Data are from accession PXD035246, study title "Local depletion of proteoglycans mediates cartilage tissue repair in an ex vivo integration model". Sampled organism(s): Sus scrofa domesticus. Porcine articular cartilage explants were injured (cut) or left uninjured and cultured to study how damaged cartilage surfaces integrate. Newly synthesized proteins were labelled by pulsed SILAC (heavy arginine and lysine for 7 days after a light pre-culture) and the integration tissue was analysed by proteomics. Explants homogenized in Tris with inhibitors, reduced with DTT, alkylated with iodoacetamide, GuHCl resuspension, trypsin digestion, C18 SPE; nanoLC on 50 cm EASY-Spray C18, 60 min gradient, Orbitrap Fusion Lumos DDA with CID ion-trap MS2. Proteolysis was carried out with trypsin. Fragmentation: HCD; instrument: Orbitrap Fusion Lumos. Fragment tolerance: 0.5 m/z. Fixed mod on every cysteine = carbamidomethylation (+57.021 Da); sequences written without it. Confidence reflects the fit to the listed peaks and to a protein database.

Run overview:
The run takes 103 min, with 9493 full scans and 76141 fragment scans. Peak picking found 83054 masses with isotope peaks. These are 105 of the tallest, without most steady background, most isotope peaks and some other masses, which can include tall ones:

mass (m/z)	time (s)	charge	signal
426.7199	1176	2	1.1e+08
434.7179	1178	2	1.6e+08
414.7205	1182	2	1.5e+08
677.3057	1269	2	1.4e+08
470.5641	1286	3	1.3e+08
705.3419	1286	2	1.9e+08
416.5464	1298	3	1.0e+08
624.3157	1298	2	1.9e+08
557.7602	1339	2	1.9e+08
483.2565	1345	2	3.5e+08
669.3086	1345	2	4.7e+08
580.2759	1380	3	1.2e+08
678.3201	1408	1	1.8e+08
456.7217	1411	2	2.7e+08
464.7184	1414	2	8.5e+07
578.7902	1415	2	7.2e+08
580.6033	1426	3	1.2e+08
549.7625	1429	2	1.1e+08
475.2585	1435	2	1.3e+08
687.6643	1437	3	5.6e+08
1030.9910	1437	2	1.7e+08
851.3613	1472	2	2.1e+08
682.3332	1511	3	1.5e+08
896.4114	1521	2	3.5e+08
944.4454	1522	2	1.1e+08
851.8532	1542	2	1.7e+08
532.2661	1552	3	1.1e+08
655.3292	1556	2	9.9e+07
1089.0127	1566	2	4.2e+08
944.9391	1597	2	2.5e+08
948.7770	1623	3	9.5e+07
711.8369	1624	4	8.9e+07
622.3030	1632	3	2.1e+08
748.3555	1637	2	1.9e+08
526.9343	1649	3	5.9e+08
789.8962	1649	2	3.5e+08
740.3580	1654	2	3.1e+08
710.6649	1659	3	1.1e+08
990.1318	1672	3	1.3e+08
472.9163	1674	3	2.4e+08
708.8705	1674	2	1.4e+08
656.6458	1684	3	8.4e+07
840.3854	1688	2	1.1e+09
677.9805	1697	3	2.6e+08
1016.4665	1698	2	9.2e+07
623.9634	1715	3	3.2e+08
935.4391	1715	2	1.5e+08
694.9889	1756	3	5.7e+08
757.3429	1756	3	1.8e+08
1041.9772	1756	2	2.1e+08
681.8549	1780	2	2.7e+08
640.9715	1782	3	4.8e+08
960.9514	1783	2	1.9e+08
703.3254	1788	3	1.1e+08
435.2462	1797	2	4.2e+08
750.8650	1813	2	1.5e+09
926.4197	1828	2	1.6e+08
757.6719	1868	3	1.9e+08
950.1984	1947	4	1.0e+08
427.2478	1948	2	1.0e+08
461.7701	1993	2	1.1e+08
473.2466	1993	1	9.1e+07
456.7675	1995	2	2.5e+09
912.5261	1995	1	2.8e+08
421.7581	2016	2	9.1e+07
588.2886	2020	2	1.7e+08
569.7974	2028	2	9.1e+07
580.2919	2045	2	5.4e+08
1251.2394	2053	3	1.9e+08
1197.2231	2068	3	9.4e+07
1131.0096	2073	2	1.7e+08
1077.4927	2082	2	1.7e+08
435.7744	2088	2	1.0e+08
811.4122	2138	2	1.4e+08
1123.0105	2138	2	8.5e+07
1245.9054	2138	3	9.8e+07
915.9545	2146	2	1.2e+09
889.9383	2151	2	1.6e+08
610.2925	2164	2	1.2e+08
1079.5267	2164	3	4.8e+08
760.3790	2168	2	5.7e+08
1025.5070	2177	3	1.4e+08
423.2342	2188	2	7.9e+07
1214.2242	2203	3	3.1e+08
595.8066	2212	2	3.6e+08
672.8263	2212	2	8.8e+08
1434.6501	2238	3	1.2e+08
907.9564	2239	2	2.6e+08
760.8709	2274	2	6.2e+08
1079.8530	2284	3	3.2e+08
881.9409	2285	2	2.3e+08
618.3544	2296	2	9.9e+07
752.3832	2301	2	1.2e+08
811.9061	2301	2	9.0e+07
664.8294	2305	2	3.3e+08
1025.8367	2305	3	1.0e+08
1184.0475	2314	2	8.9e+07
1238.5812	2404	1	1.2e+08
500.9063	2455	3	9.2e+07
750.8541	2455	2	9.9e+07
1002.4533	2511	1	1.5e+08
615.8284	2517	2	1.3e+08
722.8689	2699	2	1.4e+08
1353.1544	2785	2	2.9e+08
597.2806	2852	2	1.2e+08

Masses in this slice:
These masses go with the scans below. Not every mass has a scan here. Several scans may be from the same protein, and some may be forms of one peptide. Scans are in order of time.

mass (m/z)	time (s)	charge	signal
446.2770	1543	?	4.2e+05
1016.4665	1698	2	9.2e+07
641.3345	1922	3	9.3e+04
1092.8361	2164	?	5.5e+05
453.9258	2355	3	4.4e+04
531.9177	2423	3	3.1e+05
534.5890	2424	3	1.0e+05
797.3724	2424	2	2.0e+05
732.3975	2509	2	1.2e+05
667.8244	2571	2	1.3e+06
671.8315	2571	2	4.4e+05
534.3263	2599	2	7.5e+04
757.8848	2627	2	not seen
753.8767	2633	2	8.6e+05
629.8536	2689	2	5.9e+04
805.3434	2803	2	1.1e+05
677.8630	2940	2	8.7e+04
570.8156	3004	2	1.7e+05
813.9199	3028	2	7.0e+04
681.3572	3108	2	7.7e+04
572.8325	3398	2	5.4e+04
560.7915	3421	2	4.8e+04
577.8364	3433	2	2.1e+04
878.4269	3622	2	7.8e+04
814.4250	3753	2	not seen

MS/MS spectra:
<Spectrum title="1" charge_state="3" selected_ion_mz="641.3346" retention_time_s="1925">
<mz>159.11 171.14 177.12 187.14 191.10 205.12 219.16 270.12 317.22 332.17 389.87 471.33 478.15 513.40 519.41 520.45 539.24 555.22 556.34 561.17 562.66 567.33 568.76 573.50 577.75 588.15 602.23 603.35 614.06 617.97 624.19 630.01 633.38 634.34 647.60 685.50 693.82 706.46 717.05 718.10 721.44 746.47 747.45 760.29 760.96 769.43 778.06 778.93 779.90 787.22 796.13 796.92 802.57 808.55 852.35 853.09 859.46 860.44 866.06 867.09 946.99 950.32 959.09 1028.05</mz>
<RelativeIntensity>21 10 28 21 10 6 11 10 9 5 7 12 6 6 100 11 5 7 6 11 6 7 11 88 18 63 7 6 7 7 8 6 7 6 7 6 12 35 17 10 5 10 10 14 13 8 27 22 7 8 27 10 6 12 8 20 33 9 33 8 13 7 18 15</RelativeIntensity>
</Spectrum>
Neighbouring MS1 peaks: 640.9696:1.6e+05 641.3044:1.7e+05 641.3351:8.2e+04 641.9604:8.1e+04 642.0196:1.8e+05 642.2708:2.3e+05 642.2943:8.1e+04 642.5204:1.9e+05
Proposed peptides: no confident match

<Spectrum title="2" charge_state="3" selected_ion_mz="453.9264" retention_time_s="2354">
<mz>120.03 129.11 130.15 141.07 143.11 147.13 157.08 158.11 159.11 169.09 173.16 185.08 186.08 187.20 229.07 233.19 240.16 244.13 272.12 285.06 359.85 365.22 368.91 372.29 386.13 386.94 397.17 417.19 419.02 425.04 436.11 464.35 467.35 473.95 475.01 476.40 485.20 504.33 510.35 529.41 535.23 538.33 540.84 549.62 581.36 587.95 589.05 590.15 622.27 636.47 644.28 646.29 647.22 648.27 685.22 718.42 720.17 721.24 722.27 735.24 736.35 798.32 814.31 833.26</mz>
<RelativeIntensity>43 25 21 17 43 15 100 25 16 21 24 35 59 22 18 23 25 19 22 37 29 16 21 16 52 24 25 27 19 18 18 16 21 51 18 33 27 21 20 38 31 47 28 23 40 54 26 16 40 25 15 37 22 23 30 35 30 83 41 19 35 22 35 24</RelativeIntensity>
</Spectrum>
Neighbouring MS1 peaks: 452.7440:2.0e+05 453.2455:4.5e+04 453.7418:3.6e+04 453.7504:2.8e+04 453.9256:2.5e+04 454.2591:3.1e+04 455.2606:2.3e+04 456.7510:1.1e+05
Proposed peptides:
1) ANVELDHAILVR(+10.01) - very high
Fragment annotation: 185.08 [y1]; 186.08 [b2]; 285.06 [b3]; 359.85 [y6²⁺]; 397.17 [y3 or b4-NH3]; 473.95 [y8²⁺]; 510.35 [y4]; 538.33 [y9²⁺]; 581.36 [y5]; 587.95 [y10²⁺]; 718.42 [y6]

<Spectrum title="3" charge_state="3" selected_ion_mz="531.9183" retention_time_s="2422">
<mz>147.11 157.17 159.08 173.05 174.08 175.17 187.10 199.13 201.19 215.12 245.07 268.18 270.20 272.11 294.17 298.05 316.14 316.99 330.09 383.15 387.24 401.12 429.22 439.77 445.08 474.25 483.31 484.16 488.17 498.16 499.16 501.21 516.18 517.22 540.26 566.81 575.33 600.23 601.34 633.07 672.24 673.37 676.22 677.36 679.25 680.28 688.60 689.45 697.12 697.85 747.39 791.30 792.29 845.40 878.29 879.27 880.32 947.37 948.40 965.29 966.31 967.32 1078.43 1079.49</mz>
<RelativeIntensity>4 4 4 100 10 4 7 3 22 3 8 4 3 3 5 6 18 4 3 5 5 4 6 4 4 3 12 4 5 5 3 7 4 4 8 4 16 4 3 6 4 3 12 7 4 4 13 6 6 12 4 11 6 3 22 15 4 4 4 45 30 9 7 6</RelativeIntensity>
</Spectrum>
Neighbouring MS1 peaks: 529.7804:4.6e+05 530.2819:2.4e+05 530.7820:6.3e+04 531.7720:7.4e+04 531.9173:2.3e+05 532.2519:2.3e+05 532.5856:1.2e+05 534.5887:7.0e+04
Proposed peptides:
1) SLEDALSSDTSGHFK - very high
Fragment annotation: 147.11 [y1]; 173.05 [a2]; 201.19 [b2]; 245.07 [y4²⁺]; 294.17 [y2]; 330.09 [b3]; 439.77 [y8²⁺]; 445.08 [b4]; 483.31 [y9²⁺]; 488.17 [y4]; 498.16 [b5-H2O]; 516.18 [b5]; 575.33 [y11²⁺ or y5]; 676.22 [y6]; 677.36 [y6 M+1]; 791.30 [y7]; 792.29 [y7 M+1]; 878.29 [y8]; 879.27 [y8 M+1]; 947.37 [y9-H2O]; 965.29 [y9]; 966.31 [y9 M+1]; 1078.43 [y10]; 1079.49 [y10 M+1]

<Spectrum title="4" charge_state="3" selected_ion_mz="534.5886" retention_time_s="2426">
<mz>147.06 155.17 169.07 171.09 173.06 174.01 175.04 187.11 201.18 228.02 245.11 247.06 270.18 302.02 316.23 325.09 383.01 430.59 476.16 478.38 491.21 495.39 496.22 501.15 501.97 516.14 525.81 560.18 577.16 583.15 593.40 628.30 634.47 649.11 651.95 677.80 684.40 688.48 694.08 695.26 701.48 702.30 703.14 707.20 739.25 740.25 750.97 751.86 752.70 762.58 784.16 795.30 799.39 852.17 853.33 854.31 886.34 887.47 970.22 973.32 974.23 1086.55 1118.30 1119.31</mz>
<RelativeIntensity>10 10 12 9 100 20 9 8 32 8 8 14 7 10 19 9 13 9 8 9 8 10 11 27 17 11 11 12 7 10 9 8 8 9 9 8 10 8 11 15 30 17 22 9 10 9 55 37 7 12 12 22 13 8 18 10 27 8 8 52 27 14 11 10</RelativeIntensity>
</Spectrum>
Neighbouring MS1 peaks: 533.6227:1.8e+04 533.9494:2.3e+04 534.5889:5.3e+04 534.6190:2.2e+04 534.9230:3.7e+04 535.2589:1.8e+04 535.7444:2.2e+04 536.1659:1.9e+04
Compared with scan 3, the neutral mass is about 8.01 Da heavier. Recurring here: that scan's b2 and b5. Shifted by that mass: that scan's y1 to 155.17, y4 to 496.22, y6 to 684.40, y7 to 799.39, y8 to 886.34.
Proposed peptides:
1) SLEDALSSDTSGHFK(+8.01) - very high
Fragment annotation: 155.17 [y1]; 173.06 [a2]; 201.18 [b2]; 302.02 [y2 or a3]; 478.38 [y9-H2O²⁺ or y4-H2O]; 496.22 [y4]; 516.14 [b5]; 583.15 [y5]; 684.40 [y6]; 701.48 [y13²⁺]; 799.39 [y7]; 886.34 [y8]; 887.47 [y8 M+1]; 973.32 [y9]; 974.23 [y9 M+1]; 1086.55 [y10]

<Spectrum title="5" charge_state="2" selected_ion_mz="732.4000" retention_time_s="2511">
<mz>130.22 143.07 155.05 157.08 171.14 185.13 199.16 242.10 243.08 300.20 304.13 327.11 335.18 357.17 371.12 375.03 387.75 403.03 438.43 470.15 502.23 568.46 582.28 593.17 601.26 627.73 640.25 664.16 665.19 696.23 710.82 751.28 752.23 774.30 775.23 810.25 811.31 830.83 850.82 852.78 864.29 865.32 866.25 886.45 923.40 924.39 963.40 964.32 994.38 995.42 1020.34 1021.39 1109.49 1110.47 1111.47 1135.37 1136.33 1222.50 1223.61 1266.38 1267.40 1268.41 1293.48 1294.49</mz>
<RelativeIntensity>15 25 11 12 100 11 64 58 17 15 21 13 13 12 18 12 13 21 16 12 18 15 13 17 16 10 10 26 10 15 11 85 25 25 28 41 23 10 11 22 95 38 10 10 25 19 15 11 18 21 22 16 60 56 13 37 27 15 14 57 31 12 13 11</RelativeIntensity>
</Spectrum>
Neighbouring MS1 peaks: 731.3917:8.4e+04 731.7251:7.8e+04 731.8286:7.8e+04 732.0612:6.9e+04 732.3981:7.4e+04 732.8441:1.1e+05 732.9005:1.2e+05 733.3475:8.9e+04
Proposed peptides:
1) VAAIDALNNGELQK(+8.01) - very high
Fragment annotation: 143.07 [a2]; 155.05 [y1]; 171.14 [b2]; 242.10 [b3]; 327.11 [a4]; 470.15 [b5]; 582.28 [y5]; 696.23 [y6]; 810.25 [y7]; 811.31 [y7 M+1]; 864.29 [b9-H2O]; 865.32 [b9-H2O M+1]; 923.40 [y8]; 994.38 [y9]; 1109.49 [y10]; 1222.50 [y11]; 1223.61 [y11 M+1]; 1293.48 [y12]; 1294.49 [y12 M+1]

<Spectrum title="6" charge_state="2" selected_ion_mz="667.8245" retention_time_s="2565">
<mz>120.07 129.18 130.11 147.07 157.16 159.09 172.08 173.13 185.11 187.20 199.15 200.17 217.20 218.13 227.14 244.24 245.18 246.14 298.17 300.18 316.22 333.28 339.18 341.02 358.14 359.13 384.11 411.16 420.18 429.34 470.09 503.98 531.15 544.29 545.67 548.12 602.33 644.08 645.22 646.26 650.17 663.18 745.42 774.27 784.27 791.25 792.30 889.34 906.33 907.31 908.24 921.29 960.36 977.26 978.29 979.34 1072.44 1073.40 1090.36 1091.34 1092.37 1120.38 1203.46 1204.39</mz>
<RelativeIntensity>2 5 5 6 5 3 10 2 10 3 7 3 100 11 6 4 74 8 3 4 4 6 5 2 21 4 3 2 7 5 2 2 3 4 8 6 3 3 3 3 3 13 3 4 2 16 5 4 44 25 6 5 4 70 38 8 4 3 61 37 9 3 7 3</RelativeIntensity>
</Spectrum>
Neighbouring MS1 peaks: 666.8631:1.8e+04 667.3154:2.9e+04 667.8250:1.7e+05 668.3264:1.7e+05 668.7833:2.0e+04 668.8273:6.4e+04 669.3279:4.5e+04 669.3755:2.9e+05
Proposed peptides:
1) MLLADQDQSWK - very high
Fragment annotation: 130.11 [y1-NH3]; 147.07 [y1]; 159.09 [immonium W]; 217.20 [a2]; 227.14 [b2-H2O]; 245.18 [b2]; 333.28 [y2]; 358.14 [b3]; 359.13 [b3 M+1]; 411.16 [b4-H2O]; 420.18 [y3]; 531.15 [y4-NH3]; 544.29 [b5]; 545.67 [y9²⁺]; 548.12 [y4]; 602.33 [y10²⁺]; 663.18 [y5]; 774.27 [y6-NH3]; 791.25 [y6]; 792.30 [y6 M+1]; 889.34 [y7-NH3]; 906.33 [y7]; 907.31 [y7 M+1]; 960.36 [y8-NH3]; 977.26 [y8]; 978.29 [y8 M+1]; 1072.44 [y9-H2O]; 1090.36 [y9]; 1091.34 [y9 M+1]; 1203.46 [y10]; 1204.39 [y10 M+1]

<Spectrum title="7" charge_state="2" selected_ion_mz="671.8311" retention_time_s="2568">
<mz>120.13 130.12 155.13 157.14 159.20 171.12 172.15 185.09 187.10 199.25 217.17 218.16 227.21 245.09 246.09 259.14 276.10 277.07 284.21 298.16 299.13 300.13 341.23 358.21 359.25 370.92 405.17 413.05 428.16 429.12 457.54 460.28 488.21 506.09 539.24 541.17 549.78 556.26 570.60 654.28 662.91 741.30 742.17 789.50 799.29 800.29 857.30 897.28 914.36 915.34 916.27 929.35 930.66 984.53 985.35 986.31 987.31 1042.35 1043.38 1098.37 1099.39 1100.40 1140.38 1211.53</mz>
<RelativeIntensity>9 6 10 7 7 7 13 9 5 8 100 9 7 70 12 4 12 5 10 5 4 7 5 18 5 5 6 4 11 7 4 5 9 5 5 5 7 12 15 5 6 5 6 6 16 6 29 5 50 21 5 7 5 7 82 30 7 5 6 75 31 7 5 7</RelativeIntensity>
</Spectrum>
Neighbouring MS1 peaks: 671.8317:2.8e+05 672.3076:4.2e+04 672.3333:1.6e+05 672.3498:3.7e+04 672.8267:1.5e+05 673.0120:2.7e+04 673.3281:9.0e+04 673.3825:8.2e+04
Compared with scan 6, this peptide measures about 8.01 Da heavier. Recurring here: scan 6's b2 and b3. Shifted by that mass: scan 6's y1 to 155.13, y2 to 341.23, y3 to 428.16, y4 to 556.26, y6 to 799.29.
Proposed peptides:
1) MLLADQDQSWK(+8.01) - very high
Fragment annotation: 155.13 [y1]; 217.17 [a2]; 245.09 [b2]; 341.23 [y2]; 358.21 [b3]; 359.25 [b3 M+1]; 428.16 [y3]; 539.24 [y4-NH3]; 549.78 [y9²⁺]; 556.26 [y4]; 662.91 [parent-H2O²⁺]; 799.29 [y6]; 800.29 [y6 M+1]; 914.36 [y7]; 985.35 [y8]; 986.31 [y8 M+1]; 1098.37 [y9]; 1099.39 [y9 M+1]; 1211.53 [y10]

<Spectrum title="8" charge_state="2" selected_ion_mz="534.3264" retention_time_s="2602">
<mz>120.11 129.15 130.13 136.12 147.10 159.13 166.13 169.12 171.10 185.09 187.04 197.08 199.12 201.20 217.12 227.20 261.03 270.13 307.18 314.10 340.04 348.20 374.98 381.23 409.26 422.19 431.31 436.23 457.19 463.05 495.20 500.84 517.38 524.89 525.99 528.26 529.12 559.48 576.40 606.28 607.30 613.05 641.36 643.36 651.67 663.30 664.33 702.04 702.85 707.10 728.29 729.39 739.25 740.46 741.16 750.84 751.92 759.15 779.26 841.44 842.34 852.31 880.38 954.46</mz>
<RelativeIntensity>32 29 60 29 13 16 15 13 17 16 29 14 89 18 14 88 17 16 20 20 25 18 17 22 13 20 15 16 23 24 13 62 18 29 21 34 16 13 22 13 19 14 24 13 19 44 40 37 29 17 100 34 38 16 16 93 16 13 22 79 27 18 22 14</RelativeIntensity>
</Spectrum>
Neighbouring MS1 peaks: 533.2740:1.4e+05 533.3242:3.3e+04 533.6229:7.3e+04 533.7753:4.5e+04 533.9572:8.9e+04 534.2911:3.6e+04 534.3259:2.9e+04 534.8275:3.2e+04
Proposed peptides:
1) ILISLATGNR(+10.01) - very high
Fragment annotation: 185.09 [y1]; 199.12 [a2]; 227.20 [b2]; 409.26 [b4-H2O]; 457.19 [y4]; 528.26 [y5]; 529.12 [y5 M+1]; 641.36 [y6]; 728.29 [y7]; 729.39 [y7 M+1]; 841.44 [y8]; 842.34 [y8 M+1]; 954.46 [y9]

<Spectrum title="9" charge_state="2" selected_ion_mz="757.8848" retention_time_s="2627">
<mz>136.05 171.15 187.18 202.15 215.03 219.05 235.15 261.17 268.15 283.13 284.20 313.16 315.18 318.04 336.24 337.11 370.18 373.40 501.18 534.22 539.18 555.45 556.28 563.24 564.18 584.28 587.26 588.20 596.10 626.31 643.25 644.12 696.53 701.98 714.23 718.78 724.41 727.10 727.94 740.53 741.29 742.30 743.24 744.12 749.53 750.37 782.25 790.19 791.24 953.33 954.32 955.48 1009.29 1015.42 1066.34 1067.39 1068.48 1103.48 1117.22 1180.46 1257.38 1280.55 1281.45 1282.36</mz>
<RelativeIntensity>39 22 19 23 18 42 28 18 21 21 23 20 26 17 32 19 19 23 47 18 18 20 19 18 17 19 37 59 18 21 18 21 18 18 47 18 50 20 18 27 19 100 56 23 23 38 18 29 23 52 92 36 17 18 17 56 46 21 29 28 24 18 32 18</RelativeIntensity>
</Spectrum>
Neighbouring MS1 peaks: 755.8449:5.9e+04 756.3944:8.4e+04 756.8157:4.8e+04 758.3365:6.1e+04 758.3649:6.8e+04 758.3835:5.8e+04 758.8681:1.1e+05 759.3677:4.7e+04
Proposed peptides:
1) YATLIYTNYEAGK(+8.01) - low
Fragment annotation: 235.15 [b2]; 283.13 [y3]; 318.04 [b3-H2O]; 336.24 [b3]; 534.22 [a5 or y9²⁺]; 790.19 [y7]; 953.33 [y8]; 1066.34 [y9]; 1103.48 [b9]; 1280.55 [y11]

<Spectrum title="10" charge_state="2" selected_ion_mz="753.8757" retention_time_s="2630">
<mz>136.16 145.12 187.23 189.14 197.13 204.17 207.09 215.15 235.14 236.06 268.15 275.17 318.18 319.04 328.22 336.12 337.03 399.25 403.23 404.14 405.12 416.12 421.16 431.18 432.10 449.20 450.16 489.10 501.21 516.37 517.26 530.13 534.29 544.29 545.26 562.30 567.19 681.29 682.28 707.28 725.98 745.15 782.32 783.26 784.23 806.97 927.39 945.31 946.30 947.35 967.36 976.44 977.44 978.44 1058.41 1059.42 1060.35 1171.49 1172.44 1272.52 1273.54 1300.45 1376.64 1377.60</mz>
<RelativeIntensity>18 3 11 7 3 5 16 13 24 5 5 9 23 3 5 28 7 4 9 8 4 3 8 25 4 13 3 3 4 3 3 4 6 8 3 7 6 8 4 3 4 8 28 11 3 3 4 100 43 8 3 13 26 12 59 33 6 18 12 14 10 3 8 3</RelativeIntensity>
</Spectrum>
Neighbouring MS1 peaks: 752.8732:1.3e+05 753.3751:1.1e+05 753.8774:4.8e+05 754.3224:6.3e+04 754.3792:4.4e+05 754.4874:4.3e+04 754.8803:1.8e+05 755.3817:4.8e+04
Proposed peptides:
1) YATLIYTNYEAGK - very high
Fragment annotation: 204.17 [y2]; 207.09 [a2]; 235.14 [b2]; 275.17 [y3]; 318.18 [b3-H2O]; 336.12 [b3]; 421.16 [a4]; 431.18 [b4-H2O]; 432.10 [b4-H2O M+1]; 449.20 [b4]; 450.16 [b4 M+1]; 534.29 [a5]; 544.29 [b5-H2O]; 545.26 [b5-H2O M+1]; 562.30 [b5]; 567.19 [y5]; 681.29 [y6]; 682.28 [y6 M+1]; 707.28 [b6-H2O]; 782.32 [y7]; 783.26 [y7 M+1]; 927.39 [y8-H2O]; 945.31 [y8]; 946.30 [y8 M+1]; 1058.41 [y9]; 1059.42 [y9 M+1]; 1171.49 [y10]; 1172.44 [y10 M+1]; 1272.52 [y11]; 1273.54 [y11 M+1]

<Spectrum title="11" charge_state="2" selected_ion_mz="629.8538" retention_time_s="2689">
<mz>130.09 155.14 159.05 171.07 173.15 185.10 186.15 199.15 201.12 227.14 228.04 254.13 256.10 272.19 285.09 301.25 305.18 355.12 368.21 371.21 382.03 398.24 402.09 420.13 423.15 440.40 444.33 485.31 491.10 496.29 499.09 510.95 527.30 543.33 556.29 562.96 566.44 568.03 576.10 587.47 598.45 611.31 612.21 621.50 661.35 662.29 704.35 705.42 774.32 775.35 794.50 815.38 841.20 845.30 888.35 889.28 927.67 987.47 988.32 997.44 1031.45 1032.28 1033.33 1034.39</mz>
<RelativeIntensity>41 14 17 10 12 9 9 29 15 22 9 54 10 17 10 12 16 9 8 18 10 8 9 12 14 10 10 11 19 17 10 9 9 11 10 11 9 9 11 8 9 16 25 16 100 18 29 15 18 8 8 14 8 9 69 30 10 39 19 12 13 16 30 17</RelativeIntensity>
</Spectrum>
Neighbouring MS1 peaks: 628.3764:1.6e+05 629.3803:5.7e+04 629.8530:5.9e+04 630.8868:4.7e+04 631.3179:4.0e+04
Proposed peptides:
1) ASIVNIGIADTGK - very high
Fragment annotation: 130.09 [y1-NH3]; 159.05 [b2]; 254.13 [b3-H2O]; 272.19 [b3]; 305.18 [y3]; 371.21 [b4]; 420.13 [y4]; 485.31 [b5]; 491.10 [y5]; 598.45 [b6]; 661.35 [y7]; 662.29 [y7 M+1]; 774.32 [y8]; 775.35 [y8 M+1]; 888.35 [y9]; 889.28 [y9 M+1]; 987.47 [y10]; 988.32 [y10 M+1]

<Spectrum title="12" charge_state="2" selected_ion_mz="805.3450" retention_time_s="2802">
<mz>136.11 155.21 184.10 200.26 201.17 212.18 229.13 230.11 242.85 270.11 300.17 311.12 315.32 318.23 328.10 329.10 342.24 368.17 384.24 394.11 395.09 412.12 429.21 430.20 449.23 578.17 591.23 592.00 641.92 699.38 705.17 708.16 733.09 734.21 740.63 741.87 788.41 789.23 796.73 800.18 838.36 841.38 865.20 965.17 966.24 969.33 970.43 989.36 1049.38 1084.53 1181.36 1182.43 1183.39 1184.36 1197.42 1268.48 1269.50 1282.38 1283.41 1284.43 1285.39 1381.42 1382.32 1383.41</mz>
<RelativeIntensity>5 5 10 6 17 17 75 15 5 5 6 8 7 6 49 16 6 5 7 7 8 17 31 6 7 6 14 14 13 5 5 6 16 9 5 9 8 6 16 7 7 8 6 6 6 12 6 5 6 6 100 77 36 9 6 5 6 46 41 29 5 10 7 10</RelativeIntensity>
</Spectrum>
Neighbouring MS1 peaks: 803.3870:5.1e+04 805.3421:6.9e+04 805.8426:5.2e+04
Proposed peptides:
1) NNVTPDMMEEMYK(+8.01) - very high
Fragment annotation: 136.11 [immonium Y]; 155.21 [y1]; 201.17 [a2]; 212.18 [b2-NH3]; 229.13 [b2]; 311.12 [b3-NH3]; 318.23 [y2]; 328.10 [b3]; 412.12 [b4-NH3]; 429.21 [b4]; 430.20 [b4 M+1]; 449.23 [y3]; 578.17 [y4]; 591.23 [y9²⁺]; 641.92 [y10²⁺]; 838.36 [y6]; 969.33 [y7]; 970.43 [y7 M+1]; 1084.53 [y8]; 1181.36 [y9]; 1182.43 [y9 M+1]; 1282.38 [y10]; 1283.41 [y10 M+1]; 1381.42 [y11]; 1382.32 [y11 M+1]

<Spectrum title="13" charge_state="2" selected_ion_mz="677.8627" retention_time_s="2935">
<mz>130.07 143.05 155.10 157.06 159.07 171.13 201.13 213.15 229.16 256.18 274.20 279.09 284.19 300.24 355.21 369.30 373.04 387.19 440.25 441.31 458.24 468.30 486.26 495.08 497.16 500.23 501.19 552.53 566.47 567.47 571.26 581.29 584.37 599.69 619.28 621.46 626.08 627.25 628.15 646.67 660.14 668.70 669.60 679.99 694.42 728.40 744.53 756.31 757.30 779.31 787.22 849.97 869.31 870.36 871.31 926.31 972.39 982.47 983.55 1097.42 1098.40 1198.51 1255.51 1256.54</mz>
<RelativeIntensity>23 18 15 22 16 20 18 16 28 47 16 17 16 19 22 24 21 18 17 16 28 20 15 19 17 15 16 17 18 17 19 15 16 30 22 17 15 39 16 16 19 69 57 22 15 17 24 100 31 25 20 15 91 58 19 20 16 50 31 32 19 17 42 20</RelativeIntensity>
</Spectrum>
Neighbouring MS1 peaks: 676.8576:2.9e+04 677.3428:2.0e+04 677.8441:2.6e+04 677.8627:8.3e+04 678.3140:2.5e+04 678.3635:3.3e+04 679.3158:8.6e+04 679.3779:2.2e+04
Proposed peptides:
1) VGTDLLEEEITK(+8.01) - very high
Fragment annotation: 155.10 [y1]; 157.06 [b2]; 256.18 [y2]; 355.21 [b4-H2O]; 369.30 [y3]; 373.04 [b4]; 458.24 [a5]; 468.30 [b5-H2O]; 486.26 [b5]; 581.29 [b6-H2O]; 627.25 [y5]; 628.15 [y5 M+1]; 668.70 [parent-H2O²⁺]; 728.40 [b7]; 756.31 [y6]; 757.30 [y6 M+1]; 869.31 [y7]; 870.36 [y7 M+1]; 982.47 [y8]; 983.55 [y8 M+1]; 1097.42 [y9]; 1098.40 [y9 M+1]; 1198.51 [y10]; 1255.51 [y11]; 1256.54 [y11 M+1]

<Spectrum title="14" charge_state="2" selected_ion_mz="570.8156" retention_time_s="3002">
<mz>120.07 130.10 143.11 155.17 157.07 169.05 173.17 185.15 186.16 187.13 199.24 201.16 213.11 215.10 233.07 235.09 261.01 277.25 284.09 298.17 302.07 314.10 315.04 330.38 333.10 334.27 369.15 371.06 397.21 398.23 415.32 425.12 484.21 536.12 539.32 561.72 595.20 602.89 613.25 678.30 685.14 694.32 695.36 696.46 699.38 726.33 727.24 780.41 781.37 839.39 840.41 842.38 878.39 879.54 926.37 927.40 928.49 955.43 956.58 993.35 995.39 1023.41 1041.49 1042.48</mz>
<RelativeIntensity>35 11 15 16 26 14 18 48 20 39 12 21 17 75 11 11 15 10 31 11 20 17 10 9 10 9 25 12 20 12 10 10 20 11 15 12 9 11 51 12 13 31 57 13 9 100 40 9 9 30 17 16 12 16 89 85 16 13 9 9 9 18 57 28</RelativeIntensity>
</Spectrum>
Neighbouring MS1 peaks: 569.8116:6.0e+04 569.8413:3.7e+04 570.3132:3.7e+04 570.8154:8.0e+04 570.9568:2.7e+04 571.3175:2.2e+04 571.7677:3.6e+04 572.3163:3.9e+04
Proposed peptides:
1) VDSLLESLEK(+8.01) - very high
Fragment annotation: 155.17 [y1]; 187.13 [a2]; 215.10 [b2]; 284.09 [y2]; 302.07 [b3]; 397.21 [y3]; 484.21 [y4]; 561.72 [parent-H2O²⁺]; 613.25 [y5]; 726.33 [y6]; 727.24 [y6 M+1]; 839.39 [y7 or b8-H2O]; 926.37 [y8]; 1041.49 [y9]; 1042.48 [y9 M+1]

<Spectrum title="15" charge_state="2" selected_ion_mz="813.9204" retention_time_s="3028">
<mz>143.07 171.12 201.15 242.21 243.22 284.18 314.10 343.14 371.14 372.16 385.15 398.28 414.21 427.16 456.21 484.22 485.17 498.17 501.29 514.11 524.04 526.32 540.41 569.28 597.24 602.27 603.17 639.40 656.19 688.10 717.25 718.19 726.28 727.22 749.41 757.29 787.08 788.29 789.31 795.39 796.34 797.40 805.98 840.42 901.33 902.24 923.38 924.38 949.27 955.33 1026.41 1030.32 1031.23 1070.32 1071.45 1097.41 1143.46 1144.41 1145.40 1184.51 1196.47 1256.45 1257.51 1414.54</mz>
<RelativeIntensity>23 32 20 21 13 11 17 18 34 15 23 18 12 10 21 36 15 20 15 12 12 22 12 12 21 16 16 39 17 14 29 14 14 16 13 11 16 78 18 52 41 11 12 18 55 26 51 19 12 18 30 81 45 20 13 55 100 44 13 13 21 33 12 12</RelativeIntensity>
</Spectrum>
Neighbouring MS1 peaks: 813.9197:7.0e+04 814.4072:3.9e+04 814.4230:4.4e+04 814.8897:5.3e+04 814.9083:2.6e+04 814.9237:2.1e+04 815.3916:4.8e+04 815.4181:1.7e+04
Proposed peptides:
1) VAAEILEIADTSSGDK(+8.01) - very high
Fragment annotation: 143.07 [a2]; 171.12 [b2]; 242.21 [b3]; 343.14 [a4]; 371.14 [b4]; 414.21 [y4]; 456.21 [a5]; 484.22 [b5]; 485.17 [b5 M+1]; 501.29 [y5]; 569.28 [a6]; 597.24 [b6]; 602.27 [y6]; 717.25 [y7]; 718.19 [y7 M+1]; 726.28 [b7]; 788.29 [y8]; 789.31 [y8 M+1]; 901.33 [y9]; 902.24 [y9 M+1]; 1030.32 [y10]; 1031.23 [y10 M+1]; 1143.46 [y11]; 1144.41 [y11 M+1]; 1256.45 [y12]; 1257.51 [y12 M+1]

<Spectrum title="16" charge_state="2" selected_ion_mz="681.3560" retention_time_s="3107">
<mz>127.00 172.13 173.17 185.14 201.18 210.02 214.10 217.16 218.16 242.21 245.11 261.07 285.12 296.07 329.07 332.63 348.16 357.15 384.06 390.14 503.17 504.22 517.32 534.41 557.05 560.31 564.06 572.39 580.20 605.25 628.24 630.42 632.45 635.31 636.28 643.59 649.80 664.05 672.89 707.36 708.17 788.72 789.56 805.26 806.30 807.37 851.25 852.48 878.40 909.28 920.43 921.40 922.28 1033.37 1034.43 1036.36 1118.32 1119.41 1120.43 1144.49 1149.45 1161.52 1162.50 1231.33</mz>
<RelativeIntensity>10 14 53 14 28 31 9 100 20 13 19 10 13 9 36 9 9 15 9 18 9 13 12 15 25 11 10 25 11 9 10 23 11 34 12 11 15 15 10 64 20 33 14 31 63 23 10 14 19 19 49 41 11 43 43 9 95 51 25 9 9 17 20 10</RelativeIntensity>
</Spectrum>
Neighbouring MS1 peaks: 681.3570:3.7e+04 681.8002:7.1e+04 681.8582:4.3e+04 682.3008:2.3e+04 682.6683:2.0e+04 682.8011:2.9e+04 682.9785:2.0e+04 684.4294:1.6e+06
Proposed peptides:
1) SIQLDGLTWGGSK - moderate
Fragment annotation: 173.17 [a2]; 201.18 [b2]; 329.07 [b3]; 348.16 [y4]; 534.41 [y5]; 557.05 [b5]; 635.31 [y6]; 636.28 [y6 M+1]; 805.26 [y8]; 920.43 [y9]; 1033.37 [y10]; 1144.49 [y11-NH3]; 1161.52 [y11]

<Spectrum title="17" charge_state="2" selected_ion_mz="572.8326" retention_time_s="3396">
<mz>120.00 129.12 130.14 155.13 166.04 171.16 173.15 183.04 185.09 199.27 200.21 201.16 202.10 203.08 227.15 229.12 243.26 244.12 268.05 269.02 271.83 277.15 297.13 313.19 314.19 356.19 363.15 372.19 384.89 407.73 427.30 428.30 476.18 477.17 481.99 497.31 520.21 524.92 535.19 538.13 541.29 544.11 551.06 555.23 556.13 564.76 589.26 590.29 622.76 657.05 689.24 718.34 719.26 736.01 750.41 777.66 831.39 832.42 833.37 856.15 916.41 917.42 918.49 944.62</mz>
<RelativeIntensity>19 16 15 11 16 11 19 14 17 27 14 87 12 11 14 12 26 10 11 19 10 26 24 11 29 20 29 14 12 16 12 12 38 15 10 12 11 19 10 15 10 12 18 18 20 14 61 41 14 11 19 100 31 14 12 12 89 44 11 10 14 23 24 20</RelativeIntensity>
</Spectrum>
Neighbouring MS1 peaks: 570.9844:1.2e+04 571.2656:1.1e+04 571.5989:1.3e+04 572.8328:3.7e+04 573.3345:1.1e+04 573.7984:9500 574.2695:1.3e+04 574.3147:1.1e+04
Proposed peptides:
1) EAILELITSR - very high
Fragment annotation: 183.04 [b2-H2O]; 201.16 [b2]; 314.19 [b3]; 363.15 [y3]; 427.30 [b4]; 476.18 [y4]; 477.17 [y4 M+1]; 538.13 [b5-H2O]; 589.26 [y5]; 718.34 [y6]; 719.26 [y6 M+1]; 831.39 [y7]; 832.42 [y7 M+1]; 944.62 [y8]

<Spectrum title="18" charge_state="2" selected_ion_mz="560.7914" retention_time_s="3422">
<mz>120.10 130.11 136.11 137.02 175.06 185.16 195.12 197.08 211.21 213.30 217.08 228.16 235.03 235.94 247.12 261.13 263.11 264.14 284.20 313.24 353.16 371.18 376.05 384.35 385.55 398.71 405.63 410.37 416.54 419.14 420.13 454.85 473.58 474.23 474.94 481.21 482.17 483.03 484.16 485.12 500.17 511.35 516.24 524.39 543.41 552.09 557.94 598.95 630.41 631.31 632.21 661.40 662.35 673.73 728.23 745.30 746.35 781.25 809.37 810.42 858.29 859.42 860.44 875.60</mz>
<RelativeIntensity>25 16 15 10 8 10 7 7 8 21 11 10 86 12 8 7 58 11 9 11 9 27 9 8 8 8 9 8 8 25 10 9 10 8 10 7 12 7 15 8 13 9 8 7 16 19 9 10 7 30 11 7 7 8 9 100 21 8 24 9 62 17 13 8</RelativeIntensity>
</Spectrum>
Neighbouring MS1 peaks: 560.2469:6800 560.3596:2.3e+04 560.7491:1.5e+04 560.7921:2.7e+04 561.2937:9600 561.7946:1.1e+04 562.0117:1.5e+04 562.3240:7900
Proposed peptides: unknown

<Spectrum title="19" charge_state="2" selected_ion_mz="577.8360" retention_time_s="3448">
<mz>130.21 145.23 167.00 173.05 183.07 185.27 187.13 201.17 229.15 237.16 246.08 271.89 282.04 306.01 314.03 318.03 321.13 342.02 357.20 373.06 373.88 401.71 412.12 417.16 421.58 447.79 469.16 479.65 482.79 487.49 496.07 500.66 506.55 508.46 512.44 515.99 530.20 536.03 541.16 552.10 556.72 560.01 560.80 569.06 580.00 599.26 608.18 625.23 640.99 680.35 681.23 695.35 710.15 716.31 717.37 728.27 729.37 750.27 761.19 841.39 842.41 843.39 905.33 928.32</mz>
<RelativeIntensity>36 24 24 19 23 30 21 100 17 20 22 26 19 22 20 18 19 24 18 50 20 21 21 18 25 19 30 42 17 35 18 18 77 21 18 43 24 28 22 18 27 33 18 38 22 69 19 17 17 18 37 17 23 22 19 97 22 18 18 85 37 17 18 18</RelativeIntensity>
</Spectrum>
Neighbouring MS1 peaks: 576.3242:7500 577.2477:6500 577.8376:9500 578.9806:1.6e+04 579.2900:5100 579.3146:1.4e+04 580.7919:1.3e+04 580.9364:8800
Against scan 17, this peptide measures about 10.01 Da heavier. Recurring here: that scan's b2 and b3. Shifted by that mass: that scan's y3 to 373.06, y5 to 599.26, y6 to 728.27, y7 to 841.39.
Proposed peptides:
1) EAILELITSR(+10.01) - very high
Fragment annotation: 167.00 [y1-H2O]; 173.05 [a2]; 183.07 [b2-H2O]; 185.27 [y1]; 201.17 [b2]; 271.89 [y2]; 314.03 [b3]; 373.06 [y3]; 569.06 [parent-H2O²⁺]; 599.26 [y5]; 728.27 [y6]; 729.37 [y6 M+1]; 841.39 [y7]; 842.41 [y7 M+1]

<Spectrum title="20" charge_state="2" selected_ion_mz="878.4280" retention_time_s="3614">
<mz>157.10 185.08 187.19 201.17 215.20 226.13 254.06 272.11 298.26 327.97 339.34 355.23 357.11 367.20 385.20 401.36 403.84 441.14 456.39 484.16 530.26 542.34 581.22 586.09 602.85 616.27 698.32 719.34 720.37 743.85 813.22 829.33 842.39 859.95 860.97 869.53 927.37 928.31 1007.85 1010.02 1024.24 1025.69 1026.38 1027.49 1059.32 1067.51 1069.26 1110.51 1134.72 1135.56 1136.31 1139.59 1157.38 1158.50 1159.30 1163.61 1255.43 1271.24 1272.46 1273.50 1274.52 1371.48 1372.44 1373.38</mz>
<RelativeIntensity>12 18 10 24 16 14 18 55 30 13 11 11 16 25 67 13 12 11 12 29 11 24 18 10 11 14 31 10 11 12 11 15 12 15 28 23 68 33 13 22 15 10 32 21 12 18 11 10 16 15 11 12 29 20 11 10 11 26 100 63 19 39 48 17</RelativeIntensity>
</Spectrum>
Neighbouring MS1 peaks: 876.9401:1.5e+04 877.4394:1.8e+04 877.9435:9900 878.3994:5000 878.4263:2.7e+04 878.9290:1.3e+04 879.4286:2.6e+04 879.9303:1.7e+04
Proposed peptides:
1) EAALVDMVNDGVEDLR(+10.01) - very high
Fragment annotation: 185.08 [y1]; 201.17 [b2]; 254.06 [b3-H2O]; 272.11 [b3]; 298.26 [y2]; 357.11 [a4]; 367.20 [b4-H2O]; 385.20 [b4]; 484.16 [b5]; 542.34 [y4]; 581.22 [b6-H2O]; 698.32 [y6]; 813.22 [y7]; 829.33 [b8]; 869.53 [parent-H2O²⁺]; 927.37 [y8]; 928.31 [y8 M+1]; 1026.38 [y9]; 1027.49 [y9 M+1]; 1157.38 [y10]; 1158.50 [y10 M+1]; 1255.43 [y11-NH3]; 1272.46 [y11]; 1273.50 [y11 M+1]; 1371.48 [y12]

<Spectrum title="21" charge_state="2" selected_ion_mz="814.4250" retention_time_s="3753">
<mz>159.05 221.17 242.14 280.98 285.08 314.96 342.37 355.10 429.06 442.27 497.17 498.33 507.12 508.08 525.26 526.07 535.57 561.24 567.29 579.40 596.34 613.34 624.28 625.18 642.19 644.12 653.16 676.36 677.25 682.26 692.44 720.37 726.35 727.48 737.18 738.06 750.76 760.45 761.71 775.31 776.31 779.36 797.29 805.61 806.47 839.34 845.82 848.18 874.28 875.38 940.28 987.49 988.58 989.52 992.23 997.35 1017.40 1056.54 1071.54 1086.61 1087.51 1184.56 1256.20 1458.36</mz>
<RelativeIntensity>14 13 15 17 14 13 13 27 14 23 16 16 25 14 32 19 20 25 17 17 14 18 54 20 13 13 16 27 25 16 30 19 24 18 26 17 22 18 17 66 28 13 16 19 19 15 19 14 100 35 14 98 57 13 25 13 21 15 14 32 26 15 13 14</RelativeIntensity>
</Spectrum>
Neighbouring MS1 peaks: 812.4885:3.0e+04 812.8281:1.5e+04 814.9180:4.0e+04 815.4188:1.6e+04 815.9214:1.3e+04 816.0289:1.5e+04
Proposed peptides:
1) GLGTDEDTIIDIVTR(+10.01) - moderate
Fragment annotation: 498.33 [y4]; 596.34 [y5-NH3]; 613.34 [y5]; 726.35 [y6]; 805.61 [parent-H2O²⁺]; 839.34 [y7]; 997.35 [b10-H2O]; 1184.56 [y10]

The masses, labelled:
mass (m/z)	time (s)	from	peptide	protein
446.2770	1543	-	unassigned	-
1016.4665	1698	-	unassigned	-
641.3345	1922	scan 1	unassigned	-
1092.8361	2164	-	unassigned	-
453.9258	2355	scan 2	ANVELDHAILVR(+10.01)	TBL2
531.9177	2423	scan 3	SLEDALSSDTSGHFK	Annexin (A0A8D0RSK3)
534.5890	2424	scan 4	SLEDALSSDTSGHFK(+8.01)	Annexin (A0A8D0RSK3)
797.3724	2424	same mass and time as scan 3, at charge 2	SLEDALSSDTSGHFK	Annexin (A0A8D0RSK3)
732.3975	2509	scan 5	VAAIDALNNGELQK(+8.01)	ST13
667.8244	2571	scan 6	MLLADQDQSWK	GSTP1
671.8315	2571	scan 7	MLLADQDQSWK(+8.01)	GSTP1
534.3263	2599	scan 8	ILISLATGNR(+10.01)	Annexin (A0A8D0RSK3)
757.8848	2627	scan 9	YATLIYTNYEAGK(+8.01) (uncertain)	GSTP1, if the peptide is right
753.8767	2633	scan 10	YATLIYTNYEAGK	GSTP1
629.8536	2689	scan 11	ASIVNIGIADTGK	TBL2
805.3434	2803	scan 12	NNVTPDMMEEMYK(+8.01)	Large ribosomal subunit protein uL18 (A0A8D0TQL2)
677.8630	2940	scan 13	VGTDLLEEEITK(+8.01)	Elongation factor 1-delta (A0A8D1T4Y9)
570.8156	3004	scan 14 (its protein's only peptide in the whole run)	VDSLLESLEK(+8.01)	HNRNPC (rests on one peptide)
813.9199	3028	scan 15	VAAEILEIADTSSGDK(+8.01)	Annexin (A0A8D0RSK3)
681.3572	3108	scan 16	SIQLDGLTWGGSK (uncertain)	Elongation factor 1-delta (A0A8D1T4Y9), if the peptide is right
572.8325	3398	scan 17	EAILELITSR	Annexin (A0A8D0RSK3)
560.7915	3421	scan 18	unassigned	-
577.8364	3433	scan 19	EAILELITSR(+10.01)	Annexin (A0A8D0RSK3)
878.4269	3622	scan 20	EAALVDMVNDGVEDLR(+10.01)	GSTP1
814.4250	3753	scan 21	GLGTDEDTIIDIVTR(+10.01) (uncertain)	Annexin (A0A8D0RSK3), if the peptide is right

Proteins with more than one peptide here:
- Scans 2 and 11: 2 peptides of BAF chromatin remodeling complex subunit BCL7B (TBL2, A0A8D1EMZ8). These scans cover residues 151-162 and 208-220 of its 465 residues.
- Scans 3, 4, 8, 15, 17 and 19: 4 peptides of Annexin (A0A8D0RSK3). These scans cover residues 44-53, 487-501, 503-512 and 528-543 of its 676 residues. Scan 21 may belong here too.
- Scans 6, 7, 10 and 20: 3 peptides of Glutathione S-transferase P (GSTP1, P80031). These scans cover residues 19-29, 83-98 and 101-113 of its 207 residues. Scan 9 may belong here too.